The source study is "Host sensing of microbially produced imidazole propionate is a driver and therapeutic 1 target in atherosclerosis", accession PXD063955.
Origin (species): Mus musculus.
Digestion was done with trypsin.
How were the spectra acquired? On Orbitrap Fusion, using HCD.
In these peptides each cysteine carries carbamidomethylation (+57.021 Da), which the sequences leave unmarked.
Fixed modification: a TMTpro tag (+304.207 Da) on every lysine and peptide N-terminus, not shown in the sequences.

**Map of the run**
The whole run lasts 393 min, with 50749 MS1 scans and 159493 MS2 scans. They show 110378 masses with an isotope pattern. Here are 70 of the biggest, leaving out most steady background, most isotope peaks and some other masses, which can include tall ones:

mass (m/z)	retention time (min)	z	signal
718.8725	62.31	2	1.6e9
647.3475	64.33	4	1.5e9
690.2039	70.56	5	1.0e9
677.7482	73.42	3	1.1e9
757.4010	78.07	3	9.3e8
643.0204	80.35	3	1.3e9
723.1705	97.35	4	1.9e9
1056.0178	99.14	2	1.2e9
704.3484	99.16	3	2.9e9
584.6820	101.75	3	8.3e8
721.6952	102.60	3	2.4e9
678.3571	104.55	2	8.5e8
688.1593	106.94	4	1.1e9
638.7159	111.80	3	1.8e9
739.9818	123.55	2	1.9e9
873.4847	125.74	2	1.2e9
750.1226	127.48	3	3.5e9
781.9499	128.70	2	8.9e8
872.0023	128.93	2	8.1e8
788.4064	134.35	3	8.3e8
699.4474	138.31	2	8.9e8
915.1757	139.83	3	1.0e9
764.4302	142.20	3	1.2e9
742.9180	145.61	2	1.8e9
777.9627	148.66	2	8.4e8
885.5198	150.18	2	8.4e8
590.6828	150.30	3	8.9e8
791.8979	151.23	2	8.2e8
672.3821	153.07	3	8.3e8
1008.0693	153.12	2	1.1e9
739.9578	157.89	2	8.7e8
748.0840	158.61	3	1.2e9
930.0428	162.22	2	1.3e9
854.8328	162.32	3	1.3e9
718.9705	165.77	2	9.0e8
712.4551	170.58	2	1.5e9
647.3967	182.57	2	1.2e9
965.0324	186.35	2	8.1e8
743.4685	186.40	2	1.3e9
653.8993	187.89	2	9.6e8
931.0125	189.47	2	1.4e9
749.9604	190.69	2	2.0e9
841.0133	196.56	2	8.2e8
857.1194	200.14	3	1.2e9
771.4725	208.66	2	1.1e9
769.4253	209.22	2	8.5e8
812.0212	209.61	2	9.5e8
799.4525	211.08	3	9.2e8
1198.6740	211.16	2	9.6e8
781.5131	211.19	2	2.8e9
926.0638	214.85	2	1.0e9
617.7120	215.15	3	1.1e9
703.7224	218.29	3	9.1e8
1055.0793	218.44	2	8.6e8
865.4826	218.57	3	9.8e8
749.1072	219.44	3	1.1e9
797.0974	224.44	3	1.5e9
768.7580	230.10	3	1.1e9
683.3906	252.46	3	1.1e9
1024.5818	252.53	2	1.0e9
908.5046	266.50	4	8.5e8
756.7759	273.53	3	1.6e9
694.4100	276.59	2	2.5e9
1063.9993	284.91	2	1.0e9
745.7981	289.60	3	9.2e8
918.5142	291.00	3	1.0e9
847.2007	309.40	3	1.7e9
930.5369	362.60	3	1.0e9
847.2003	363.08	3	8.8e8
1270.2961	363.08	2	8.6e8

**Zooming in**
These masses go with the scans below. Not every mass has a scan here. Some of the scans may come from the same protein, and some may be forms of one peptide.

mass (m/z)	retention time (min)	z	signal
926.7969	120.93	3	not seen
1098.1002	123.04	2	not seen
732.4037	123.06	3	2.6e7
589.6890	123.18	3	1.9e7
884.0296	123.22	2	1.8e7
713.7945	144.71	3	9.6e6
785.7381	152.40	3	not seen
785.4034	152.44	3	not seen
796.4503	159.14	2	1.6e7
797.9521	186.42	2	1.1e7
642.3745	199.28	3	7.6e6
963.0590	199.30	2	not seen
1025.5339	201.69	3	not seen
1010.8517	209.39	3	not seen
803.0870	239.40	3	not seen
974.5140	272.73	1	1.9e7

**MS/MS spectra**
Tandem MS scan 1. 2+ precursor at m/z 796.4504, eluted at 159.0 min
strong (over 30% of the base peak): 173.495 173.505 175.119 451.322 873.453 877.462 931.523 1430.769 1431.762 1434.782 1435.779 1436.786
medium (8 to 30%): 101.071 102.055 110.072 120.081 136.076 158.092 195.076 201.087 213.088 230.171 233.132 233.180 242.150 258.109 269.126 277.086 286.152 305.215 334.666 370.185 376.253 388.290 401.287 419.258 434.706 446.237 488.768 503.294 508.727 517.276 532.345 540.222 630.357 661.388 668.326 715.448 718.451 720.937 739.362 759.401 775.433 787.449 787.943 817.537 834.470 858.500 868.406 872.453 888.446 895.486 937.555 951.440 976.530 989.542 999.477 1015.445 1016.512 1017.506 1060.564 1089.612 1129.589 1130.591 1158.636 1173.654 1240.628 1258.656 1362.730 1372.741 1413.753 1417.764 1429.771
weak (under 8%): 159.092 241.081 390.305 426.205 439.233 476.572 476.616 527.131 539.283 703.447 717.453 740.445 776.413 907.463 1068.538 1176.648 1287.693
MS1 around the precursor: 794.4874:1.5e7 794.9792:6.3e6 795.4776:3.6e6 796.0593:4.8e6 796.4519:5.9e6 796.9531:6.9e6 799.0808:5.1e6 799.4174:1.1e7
Suggested sequence: NLESEVLSLQR
How sure: confident, 99%
Fragment matches:
175.119 → y1
503.294 → y4
715.448 → y6
931.523 → y8
1060.564 → y9
1173.654 → y10
419.258 → b1
532.345 → b2
661.388 → b3
877.462 → b5
976.530 → b6
1089.612 → b7
1176.648 → b8
158.092 → y1-NH3
286.152 → y2-NH3
1158.636 → b8-H2O
787.449 → prec-H2O++
787.943 → prec-NH3++
101.071 → immonium Q
102.055 → immonium E
305.215 → whole tag

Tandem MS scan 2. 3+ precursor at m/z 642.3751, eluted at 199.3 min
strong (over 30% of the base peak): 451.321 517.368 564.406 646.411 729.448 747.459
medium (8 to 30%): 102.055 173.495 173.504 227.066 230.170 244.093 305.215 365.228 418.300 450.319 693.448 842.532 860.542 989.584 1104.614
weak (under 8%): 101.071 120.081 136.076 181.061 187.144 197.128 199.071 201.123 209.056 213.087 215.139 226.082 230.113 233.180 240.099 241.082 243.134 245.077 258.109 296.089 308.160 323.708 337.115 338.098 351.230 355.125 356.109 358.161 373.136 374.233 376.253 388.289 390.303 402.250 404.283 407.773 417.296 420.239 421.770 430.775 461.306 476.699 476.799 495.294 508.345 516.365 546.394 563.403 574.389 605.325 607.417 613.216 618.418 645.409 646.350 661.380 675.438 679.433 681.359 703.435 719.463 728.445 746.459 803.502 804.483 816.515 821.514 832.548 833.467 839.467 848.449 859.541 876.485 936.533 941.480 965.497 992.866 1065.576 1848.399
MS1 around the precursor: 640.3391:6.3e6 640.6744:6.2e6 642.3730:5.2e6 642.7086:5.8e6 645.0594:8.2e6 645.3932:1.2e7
Suggested sequence: LVETLEDQELK
How sure: confident, 99%
Fragment matches:
451.321 → y1
564.406 → y2
693.448 → y3
821.514 → y4
936.533 → y5
1065.576 → y6
418.300 → b1
517.368 → b2
646.411 → b3
747.459 → b4
860.542 → b5
989.584 → b6
1104.614 → b7
546.394 → y2-H2O
675.438 → y3-H2O
803.502 → y4-H2O
804.483 → y4-NH3
402.250 → y4-H2O++
729.448 → b4-H2O
842.532 → b5-H2O
390.303 → a1
618.418 → a3
719.463 → a4
832.548 → a5
187.144 → int. TL-CO
197.128 → int. TL-H2O
215.139 → int. TL
227.066 → int. ED-H2O
230.113 → int. QE-CO
240.099 → int. QE-H2O
243.134 → int. LE
244.093 → int. DQ
245.077 → int. ED
258.109 → int. QE
355.125 → int. EDQ-H2O
358.161 → int. LED
373.136 → int. EDQ
101.071 → immonium Q
102.055 → immonium E
305.215 → whole tag

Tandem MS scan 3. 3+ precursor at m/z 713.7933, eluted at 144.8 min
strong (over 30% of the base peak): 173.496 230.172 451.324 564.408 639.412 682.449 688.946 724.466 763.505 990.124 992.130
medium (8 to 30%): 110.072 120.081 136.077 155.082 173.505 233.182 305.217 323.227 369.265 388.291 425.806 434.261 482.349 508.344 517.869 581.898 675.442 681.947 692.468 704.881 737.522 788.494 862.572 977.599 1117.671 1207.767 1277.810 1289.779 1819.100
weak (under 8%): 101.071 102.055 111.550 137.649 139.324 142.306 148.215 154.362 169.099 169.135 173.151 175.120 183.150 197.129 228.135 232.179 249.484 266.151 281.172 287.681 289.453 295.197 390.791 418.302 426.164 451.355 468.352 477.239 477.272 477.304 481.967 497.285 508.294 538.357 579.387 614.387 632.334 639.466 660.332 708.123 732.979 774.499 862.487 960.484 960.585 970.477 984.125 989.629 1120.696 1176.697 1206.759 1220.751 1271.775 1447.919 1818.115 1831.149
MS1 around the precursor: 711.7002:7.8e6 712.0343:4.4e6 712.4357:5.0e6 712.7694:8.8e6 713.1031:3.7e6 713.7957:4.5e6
Suggested sequence: KILAQDVAQLK
How sure: confident, 99%
Fragment matches:
451.324 → y1
564.408 → y2
692.468 → y3
763.505 → y4
862.572 → y5
977.599 → y6
1176.697 → y8
1289.779 → y9
737.522 → b1
369.265 → b1++
425.806 → b2++
482.349 → b3++
517.869 → b4++
581.898 → b5++
1277.810 → b6
639.412 → b6++
688.946 → b7++
1447.919 → b8
724.466 → b8++
788.494 → b9++
675.442 → y3-NH3
1271.775 → y9-H2O
708.123 → prec-NH3+++
101.071 → immonium Q
305.217 → whole tag

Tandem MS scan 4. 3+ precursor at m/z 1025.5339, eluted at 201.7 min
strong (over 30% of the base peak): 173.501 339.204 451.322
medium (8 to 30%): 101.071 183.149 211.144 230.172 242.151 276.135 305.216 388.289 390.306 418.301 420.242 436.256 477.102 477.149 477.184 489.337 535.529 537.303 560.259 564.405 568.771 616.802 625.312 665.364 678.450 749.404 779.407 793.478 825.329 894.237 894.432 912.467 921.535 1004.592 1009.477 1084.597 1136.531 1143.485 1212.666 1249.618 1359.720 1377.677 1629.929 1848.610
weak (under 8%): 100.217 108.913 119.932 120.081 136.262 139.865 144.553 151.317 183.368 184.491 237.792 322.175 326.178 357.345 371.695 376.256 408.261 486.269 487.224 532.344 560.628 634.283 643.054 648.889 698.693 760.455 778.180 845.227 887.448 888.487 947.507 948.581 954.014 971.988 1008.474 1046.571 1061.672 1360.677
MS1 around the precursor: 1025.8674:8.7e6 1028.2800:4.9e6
Suggested sequence: MTQNDNQLQPIQFQYQDNIK
How sure: confident, 99%
Fragment matches:
451.322 → y1
564.405 → y2
678.450 → y3
793.478 → y4
921.535 → y5
1084.597 → y6
1212.666 → y7
1359.720 → y8
436.256 → b1
537.303 → b2
665.364 → b3
779.407 → b4
894.432 → b5
1008.474 → b6
1136.531 → b7
1249.618 → b8
1377.677 → b9
408.261 → a1
339.204 → int. LQP
486.269 → int. PIQF
101.071 → immonium Q
120.081 → immonium F
305.216 → whole tag
1009.477 → b6 isotope

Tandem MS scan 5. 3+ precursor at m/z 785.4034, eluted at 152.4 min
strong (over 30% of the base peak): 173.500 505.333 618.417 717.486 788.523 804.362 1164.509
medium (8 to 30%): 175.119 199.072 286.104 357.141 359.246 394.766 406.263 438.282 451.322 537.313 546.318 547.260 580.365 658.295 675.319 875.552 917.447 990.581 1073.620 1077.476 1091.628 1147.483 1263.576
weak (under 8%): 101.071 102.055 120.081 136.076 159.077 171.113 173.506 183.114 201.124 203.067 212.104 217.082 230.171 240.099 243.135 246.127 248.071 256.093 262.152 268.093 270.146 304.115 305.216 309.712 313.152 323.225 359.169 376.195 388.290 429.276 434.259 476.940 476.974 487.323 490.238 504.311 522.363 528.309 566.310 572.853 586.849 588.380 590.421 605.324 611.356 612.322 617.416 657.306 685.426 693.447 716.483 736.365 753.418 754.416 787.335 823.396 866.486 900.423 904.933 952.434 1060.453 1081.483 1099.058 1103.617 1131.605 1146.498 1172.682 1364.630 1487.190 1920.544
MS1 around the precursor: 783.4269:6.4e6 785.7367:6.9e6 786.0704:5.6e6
Suggested sequence: TVLVASDTVSCLEQGNNSR
How sure: confident, 99%
Fragment matches:
175.119 → y1
262.152 → y2
376.195 → y3
490.238 → y4
547.260 → y5
675.319 → y6
804.362 → y7
917.447 → y8
1077.476 → y9
1164.509 → y10
1263.576 → y11
1364.630 → y12
406.263 → b1
505.333 → b2
618.417 → b3
717.486 → b4
788.523 → b5
875.552 → b6
990.581 → b7
1091.628 → b8
359.169 → y3-NH3
657.306 → y6-H2O
658.295 → y6-NH3
787.335 → y7-NH3
900.423 → y8-NH3
1060.453 → y9-NH3
1146.498 → y10-H2O
1147.483 → y10-NH3
487.323 → b2-H2O
1073.620 → b8-H2O
1172.682 → b9-H2O
590.421 → a3
159.077 → int. AS
171.113 → int. VA
183.114 → int. TV-H2O
199.072 → int. DT-H2O
201.124 → int. TV
203.067 → int. SD
217.082 → int. DT
243.135 → int. LE
248.071 → int. SC
286.104 → int. SDT-H2O
304.115 → int. SDT
101.071 → immonium Q
102.055 → immonium E
305.216 → whole tag

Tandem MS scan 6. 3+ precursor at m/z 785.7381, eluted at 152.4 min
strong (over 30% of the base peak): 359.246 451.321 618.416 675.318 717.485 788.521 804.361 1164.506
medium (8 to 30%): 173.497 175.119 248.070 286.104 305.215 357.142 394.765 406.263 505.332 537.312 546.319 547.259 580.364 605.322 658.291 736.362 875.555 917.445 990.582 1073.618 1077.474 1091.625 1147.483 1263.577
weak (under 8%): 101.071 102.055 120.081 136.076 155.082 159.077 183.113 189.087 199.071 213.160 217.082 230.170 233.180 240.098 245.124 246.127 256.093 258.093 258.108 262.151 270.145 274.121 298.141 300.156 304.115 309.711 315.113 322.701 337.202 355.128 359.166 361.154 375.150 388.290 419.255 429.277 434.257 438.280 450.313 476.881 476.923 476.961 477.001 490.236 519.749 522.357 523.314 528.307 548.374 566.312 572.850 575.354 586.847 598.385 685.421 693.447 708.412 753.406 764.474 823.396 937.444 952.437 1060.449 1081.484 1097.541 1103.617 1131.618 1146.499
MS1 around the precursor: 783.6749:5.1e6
Suggested sequence: TVLVASDTVSCLEQGNNSR via the M+1 peak
How sure: confident, 99%
Fragment matches:
175.119 → y1
262.151 → y2
490.236 → y4
547.259 → y5
675.318 → y6
804.361 → y7
917.445 → y8
1077.474 → y9
1164.506 → y10
1263.577 → y11
406.263 → b1
505.332 → b2
618.416 → b3
717.485 → b4
788.521 → b5
875.555 → b6
990.582 → b7
1091.625 → b8
245.124 → y2-NH3
359.166 → y3-NH3
658.291 → y6-NH3
1060.449 → y9-NH3
1146.499 → y10-H2O
1147.483 → y10-NH3
1073.618 → b8-H2O
159.077 → int. AS
189.087 → int. DT-CO
199.071 → int. DT-H2O
213.160 → int. VL
217.082 → int. DT
240.098 → int. EQ-H2O
246.127 → int. CL-CO
248.070 → int. SC
258.108 → int. EQ
274.121 → int. CL
286.104 → int. SDT-H2O
304.115 → int. SDT
361.154 → int. SCL
375.150 → int. ASDT
101.071 → immonium Q
102.055 → immonium E
305.215 → whole tag

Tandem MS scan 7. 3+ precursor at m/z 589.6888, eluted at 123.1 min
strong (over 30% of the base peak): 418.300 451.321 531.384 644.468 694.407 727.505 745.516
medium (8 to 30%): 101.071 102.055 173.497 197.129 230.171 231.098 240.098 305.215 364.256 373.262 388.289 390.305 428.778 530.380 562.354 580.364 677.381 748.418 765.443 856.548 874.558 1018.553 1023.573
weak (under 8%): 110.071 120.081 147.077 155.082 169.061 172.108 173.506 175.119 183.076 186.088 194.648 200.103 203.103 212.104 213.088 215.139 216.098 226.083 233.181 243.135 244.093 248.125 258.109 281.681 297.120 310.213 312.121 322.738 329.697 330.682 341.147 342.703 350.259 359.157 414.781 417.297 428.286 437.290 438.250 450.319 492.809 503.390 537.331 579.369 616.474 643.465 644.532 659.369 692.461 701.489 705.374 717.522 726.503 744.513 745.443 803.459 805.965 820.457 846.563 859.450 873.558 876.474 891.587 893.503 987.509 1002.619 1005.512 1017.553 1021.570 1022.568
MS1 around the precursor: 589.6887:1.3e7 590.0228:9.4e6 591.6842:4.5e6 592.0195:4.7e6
Suggested sequence: IILTEQANEK
How sure: confident, 99%
Fragment matches:
451.321 → y1
580.364 → y2
694.407 → y3
765.443 → y4
893.503 → y5
418.300 → b1
531.384 → b2
644.468 → b3
745.516 → b4
874.558 → b5
1002.619 → b6
562.354 → y2-H2O
281.681 → y2-H2O++
677.381 → y3-NH3
748.418 → y4-NH3
876.474 → y5-NH3
438.250 → y5-H2O++
1005.512 → y6-NH3
727.505 → b4-H2O
856.548 → b5-H2O
390.305 → a1
503.390 → a2
616.474 → a3
717.522 → a4
846.563 → a5
172.108 → int. QA-CO
186.088 → int. AN
197.129 → int. LT-H2O
200.103 → int. QA
203.103 → int. TE-CO
213.088 → int. TE-H2O
215.139 → int. LT
216.098 → int. NE-CO
226.083 → int. NE-H2O
231.098 → int. TE
240.098 → int. EQ-H2O
244.093 → int. NE
258.109 → int. EQ
341.147 → int. TEQ-H2O
359.157 → int. TEQ
101.071 → immonium Q
102.055 → immonium E
305.215 → whole tag

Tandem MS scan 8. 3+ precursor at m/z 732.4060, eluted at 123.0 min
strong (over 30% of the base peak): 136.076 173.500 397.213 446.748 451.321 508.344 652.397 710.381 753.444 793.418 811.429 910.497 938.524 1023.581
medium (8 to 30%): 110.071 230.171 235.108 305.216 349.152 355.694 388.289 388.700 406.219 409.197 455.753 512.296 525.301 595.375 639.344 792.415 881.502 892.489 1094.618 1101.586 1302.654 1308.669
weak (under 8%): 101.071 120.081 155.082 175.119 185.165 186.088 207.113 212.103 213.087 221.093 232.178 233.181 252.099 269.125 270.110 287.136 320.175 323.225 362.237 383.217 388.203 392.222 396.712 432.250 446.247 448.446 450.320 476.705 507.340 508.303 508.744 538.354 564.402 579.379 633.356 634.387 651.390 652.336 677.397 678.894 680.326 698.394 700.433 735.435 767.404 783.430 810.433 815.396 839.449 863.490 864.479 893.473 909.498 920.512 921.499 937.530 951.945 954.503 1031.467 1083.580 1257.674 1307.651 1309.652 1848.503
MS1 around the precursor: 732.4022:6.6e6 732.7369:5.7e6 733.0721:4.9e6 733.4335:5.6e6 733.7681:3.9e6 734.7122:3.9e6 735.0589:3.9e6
Suggested sequence: GYNATVLAYGQTGSGK
How sure: confident, 99%
Fragment matches:
451.321 → y1
508.344 → y2
595.375 → y3
652.397 → y4
753.444 → y5
881.502 → y6
938.524 → y7
1101.586 → y8
362.237 → b1
525.301 → b2
639.344 → b3
710.381 → b4
811.429 → b5
910.497 → b6
1023.581 → b7
1094.618 → b8
1257.674 → b9
634.387 → y4-H2O
735.435 → y5-H2O
863.490 → y6-H2O
864.479 → y6-NH3
432.250 → y6-H2O++
920.512 → y7-H2O
921.499 → y7-NH3
1083.580 → y8-H2O
793.418 → b5-H2O
892.489 → b6-H2O
893.473 → b6-NH3
783.430 → a5
186.088 → int. NA
207.113 → int. AY-CO
221.093 → int. YG
235.108 → int. AY
269.125 → int. NAT-H2O
287.136 → int. NAT
349.152 → int. YNA
101.071 → immonium Q
136.076 → immonium Y
305.216 → whole tag

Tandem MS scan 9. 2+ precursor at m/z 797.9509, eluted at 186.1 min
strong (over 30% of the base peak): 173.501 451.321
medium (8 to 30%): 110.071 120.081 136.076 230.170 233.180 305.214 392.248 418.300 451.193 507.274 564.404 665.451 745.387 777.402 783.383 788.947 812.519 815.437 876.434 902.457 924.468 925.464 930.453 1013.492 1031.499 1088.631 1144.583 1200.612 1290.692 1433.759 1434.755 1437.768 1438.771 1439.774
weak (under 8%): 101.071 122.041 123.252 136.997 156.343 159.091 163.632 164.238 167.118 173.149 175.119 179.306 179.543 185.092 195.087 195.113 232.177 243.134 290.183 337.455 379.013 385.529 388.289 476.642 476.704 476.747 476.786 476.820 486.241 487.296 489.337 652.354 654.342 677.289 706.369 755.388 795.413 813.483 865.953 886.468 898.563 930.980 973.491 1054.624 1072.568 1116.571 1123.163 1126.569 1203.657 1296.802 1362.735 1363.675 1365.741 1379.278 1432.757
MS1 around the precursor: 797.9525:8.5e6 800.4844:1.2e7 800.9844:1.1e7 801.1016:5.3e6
Suggested sequence: SDFEFTLK
How sure: confident, 99%
Fragment matches:
451.321 → y1
564.404 → y2
665.451 → y3
812.519 → y4
1088.631 → y6
1203.657 → y7
392.248 → b1
507.274 → b2
654.342 → b3
783.383 → b4
930.453 → b5
1031.499 → b6
1144.583 → b7
1013.492 → b6-H2O
1126.569 → b7-H2O
755.388 → a4
902.457 → a5
788.947 → prec-H2O++
120.081 → immonium F
305.214 → whole tag

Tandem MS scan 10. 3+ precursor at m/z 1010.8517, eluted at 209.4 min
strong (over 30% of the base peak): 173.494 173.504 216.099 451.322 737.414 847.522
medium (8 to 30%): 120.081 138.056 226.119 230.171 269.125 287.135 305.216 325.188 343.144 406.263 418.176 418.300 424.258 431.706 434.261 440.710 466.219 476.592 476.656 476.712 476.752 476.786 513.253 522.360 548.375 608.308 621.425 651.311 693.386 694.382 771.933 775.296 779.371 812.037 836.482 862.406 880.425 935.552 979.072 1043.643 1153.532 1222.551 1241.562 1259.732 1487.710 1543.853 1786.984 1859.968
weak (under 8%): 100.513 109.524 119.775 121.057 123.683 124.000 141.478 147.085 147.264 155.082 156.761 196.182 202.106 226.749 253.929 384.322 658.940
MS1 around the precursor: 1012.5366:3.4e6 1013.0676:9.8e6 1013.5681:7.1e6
Suggested sequence: EGCQTCLSFVPGEPQVVVGNDK via the M+2 peak
How sure: confident, 99%
Fragment matches:
451.322 → y1
737.414 → y4
836.482 → y5
935.552 → y6
1259.732 → y9
771.933 → y12++
434.261 → b1
651.311 → b3
779.371 → b4
880.425 → b5
1153.532 → b7
862.406 → b5-H2O
1222.551 → b8-H2O
406.263 → a1
325.188 → int. PQV
424.258 → int. PQVV
608.308 → int. PGEPQV
120.081 → immonium F
305.216 → whole tag

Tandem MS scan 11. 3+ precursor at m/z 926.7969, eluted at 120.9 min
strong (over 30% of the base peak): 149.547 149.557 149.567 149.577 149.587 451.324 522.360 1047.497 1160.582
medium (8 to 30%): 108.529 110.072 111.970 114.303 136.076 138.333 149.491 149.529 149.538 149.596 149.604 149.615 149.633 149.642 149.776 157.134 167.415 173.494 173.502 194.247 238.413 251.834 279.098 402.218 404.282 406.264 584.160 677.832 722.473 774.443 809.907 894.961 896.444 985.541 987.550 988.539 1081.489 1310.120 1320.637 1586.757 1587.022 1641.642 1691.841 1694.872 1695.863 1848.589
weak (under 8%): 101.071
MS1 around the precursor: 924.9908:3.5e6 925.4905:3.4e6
Suggested sequence: TFSYDEIHGQDSGAEDSIAK
How sure: fairly confident, 90%
Fragment matches:
451.324 → y1
522.360 → y2
722.473 → y4
809.907 → y13++
406.264 → b1
1047.497 → b6
1160.582 → b7
677.832 → b9++
101.071 → immonium Q
110.072 → immonium H
136.076 → immonium Y

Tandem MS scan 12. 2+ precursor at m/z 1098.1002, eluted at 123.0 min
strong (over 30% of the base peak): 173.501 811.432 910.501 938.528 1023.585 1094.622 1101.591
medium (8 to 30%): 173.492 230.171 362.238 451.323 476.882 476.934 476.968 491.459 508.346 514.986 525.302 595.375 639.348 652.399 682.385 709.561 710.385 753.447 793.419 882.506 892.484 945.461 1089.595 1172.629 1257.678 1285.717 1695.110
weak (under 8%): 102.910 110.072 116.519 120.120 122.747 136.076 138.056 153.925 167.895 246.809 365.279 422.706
Same neutral mass as scan 8, at another charge and at about the same time. Recurring here: scan 8's b9, y1, y2, y3, y4, y5, y7 and y8.
Suggested sequence: GYNATVLAYGQTGSGK
How sure: confident, 99%
Fragment matches:
451.323 → y1
508.346 → y2
595.375 → y3
652.399 → y4
753.447 → y5
938.528 → y7
1101.591 → y8
1172.629 → y9
1285.717 → y10
362.238 → b1
525.302 → b2
639.348 → b3
710.385 → b4
811.432 → b5
910.501 → b6
1023.585 → b7
1094.622 → b8
1257.678 → b9
793.419 → b5-H2O
892.484 → b6-H2O
682.385 → a4
882.506 → a6
1089.595 → prec-NH3++
136.076 → immonium Y

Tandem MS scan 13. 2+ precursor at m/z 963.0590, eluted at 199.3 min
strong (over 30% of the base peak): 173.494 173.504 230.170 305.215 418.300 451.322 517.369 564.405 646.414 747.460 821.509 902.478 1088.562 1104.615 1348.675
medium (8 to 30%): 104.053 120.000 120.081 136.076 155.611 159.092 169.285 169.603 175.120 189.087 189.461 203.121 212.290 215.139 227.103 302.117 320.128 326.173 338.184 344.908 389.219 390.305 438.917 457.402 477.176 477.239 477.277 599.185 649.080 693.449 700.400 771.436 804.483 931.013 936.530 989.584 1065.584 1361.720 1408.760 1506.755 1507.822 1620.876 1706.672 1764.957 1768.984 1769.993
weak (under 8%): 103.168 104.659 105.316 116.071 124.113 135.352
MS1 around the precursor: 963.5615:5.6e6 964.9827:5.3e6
The same neutral mass as scan 2, in a different charge state and at about the same time. Shared peaks include that scan's b6, b7, y1, y2, y3, y4, y5 and y6.
Suggested sequence: LVETLEDQELK
How sure: confident, 99%
Fragment matches:
451.322 → y1
564.405 → y2
693.449 → y3
821.509 → y4
936.530 → y5
1065.584 → y6
1408.760 → y9
1507.822 → y10
418.300 → b1
517.369 → b2
646.414 → b3
747.460 → b4
989.584 → b6
1104.615 → b7
1361.720 → b9
804.483 → y4-NH3
390.305 → a1
305.215 → whole tag

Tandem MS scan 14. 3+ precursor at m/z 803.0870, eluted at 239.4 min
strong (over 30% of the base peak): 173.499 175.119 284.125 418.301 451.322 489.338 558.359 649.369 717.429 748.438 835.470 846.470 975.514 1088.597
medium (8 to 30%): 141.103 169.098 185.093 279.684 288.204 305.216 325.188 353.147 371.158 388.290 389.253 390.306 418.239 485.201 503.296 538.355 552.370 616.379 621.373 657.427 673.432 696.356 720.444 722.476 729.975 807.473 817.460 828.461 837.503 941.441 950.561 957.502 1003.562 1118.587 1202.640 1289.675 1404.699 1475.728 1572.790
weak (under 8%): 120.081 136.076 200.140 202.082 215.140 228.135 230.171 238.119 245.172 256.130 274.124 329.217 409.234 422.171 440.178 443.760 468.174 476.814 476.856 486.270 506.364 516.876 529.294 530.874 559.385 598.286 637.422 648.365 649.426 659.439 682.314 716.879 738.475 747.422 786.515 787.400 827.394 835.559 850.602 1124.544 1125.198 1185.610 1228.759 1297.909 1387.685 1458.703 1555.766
Suggested sequence: IACVSPADSNLEETLNTLR
How sure: confident, 99%
Fragment matches:
175.119 → y1
288.204 → y2
389.253 → y3
503.296 → y4
616.379 → y5
717.429 → y6
846.470 → y7
975.514 → y8
1088.597 → y9
1202.640 → y10
1289.675 → y11
1404.699 → y12
1475.728 → y13
1572.790 → y14
418.301 → b1
489.338 → b2
649.369 → b3
748.438 → b4
835.470 → b5
1003.562 → b7
1118.587 → b8
486.270 → y4-NH3
828.461 → y7-H2O
957.502 → y8-H2O
1185.610 → y10-NH3
1387.685 → y12-NH3
1458.703 → y13-NH3
1555.766 → y14-NH3
817.460 → b5-H2O
390.306 → a1
621.373 → a3
720.444 → a4
807.473 → a5
141.103 → int. PA-CO
169.098 → int. PA
185.093 → int. SP
200.140 → int. NL-CO
202.082 → int. SN
215.140 → int. TL
228.135 → int. NL
238.119 → int. SPA-H2O
256.130 → int. SPA
284.125 → int. PAD
371.158 → int. SPAD
485.201 → int. PADSN
598.286 → int. PADSNL
305.216 → whole tag

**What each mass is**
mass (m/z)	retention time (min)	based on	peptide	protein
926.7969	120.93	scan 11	TFSYDEIHGQDSGAEDSIAK	Kif4
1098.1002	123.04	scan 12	GYNATVLAYGQTGSGK	Kif4
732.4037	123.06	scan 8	GYNATVLAYGQTGSGK	Kif4
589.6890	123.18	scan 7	IILTEQANEK	Kif4
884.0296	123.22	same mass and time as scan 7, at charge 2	IILTEQANEK	Kif4
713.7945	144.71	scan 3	KILAQDVAQLK	Kif4
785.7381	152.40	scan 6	TVLVASDTVSCLEQGNNSR via the M+1 peak	Kif4
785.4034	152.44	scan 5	TVLVASDTVSCLEQGNNSR	Kif4
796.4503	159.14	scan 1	NLESEVLSLQR	Kif4
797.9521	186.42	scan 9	SDFEFTLK	Kif4
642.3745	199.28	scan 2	LVETLEDQELK	Kif4
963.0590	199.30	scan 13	LVETLEDQELK	Kif4
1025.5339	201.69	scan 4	MTQNDNQLQPIQFQYQDNIK	Kif4
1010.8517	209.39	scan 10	EGCQTCLSFVPGEPQVVVGNDK via the M+2 peak	Kif4
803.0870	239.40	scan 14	IACVSPADSNLEETLNTLR	Kif4
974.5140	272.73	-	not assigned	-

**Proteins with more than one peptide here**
- Scans 1, 2, 3, 4, 5, 6, 7, 8, 9, 10, 11, 12, 13 and 14: 11 peptides of Chromosome-associated kinesin KIF4 (Kif4, P33174). These scans cover residues 26-47, 79-94, 130-137, 181-199, 311-329, 421-430, 451-461, 544-574, 773-783 and 800-819 of its 1231 residues.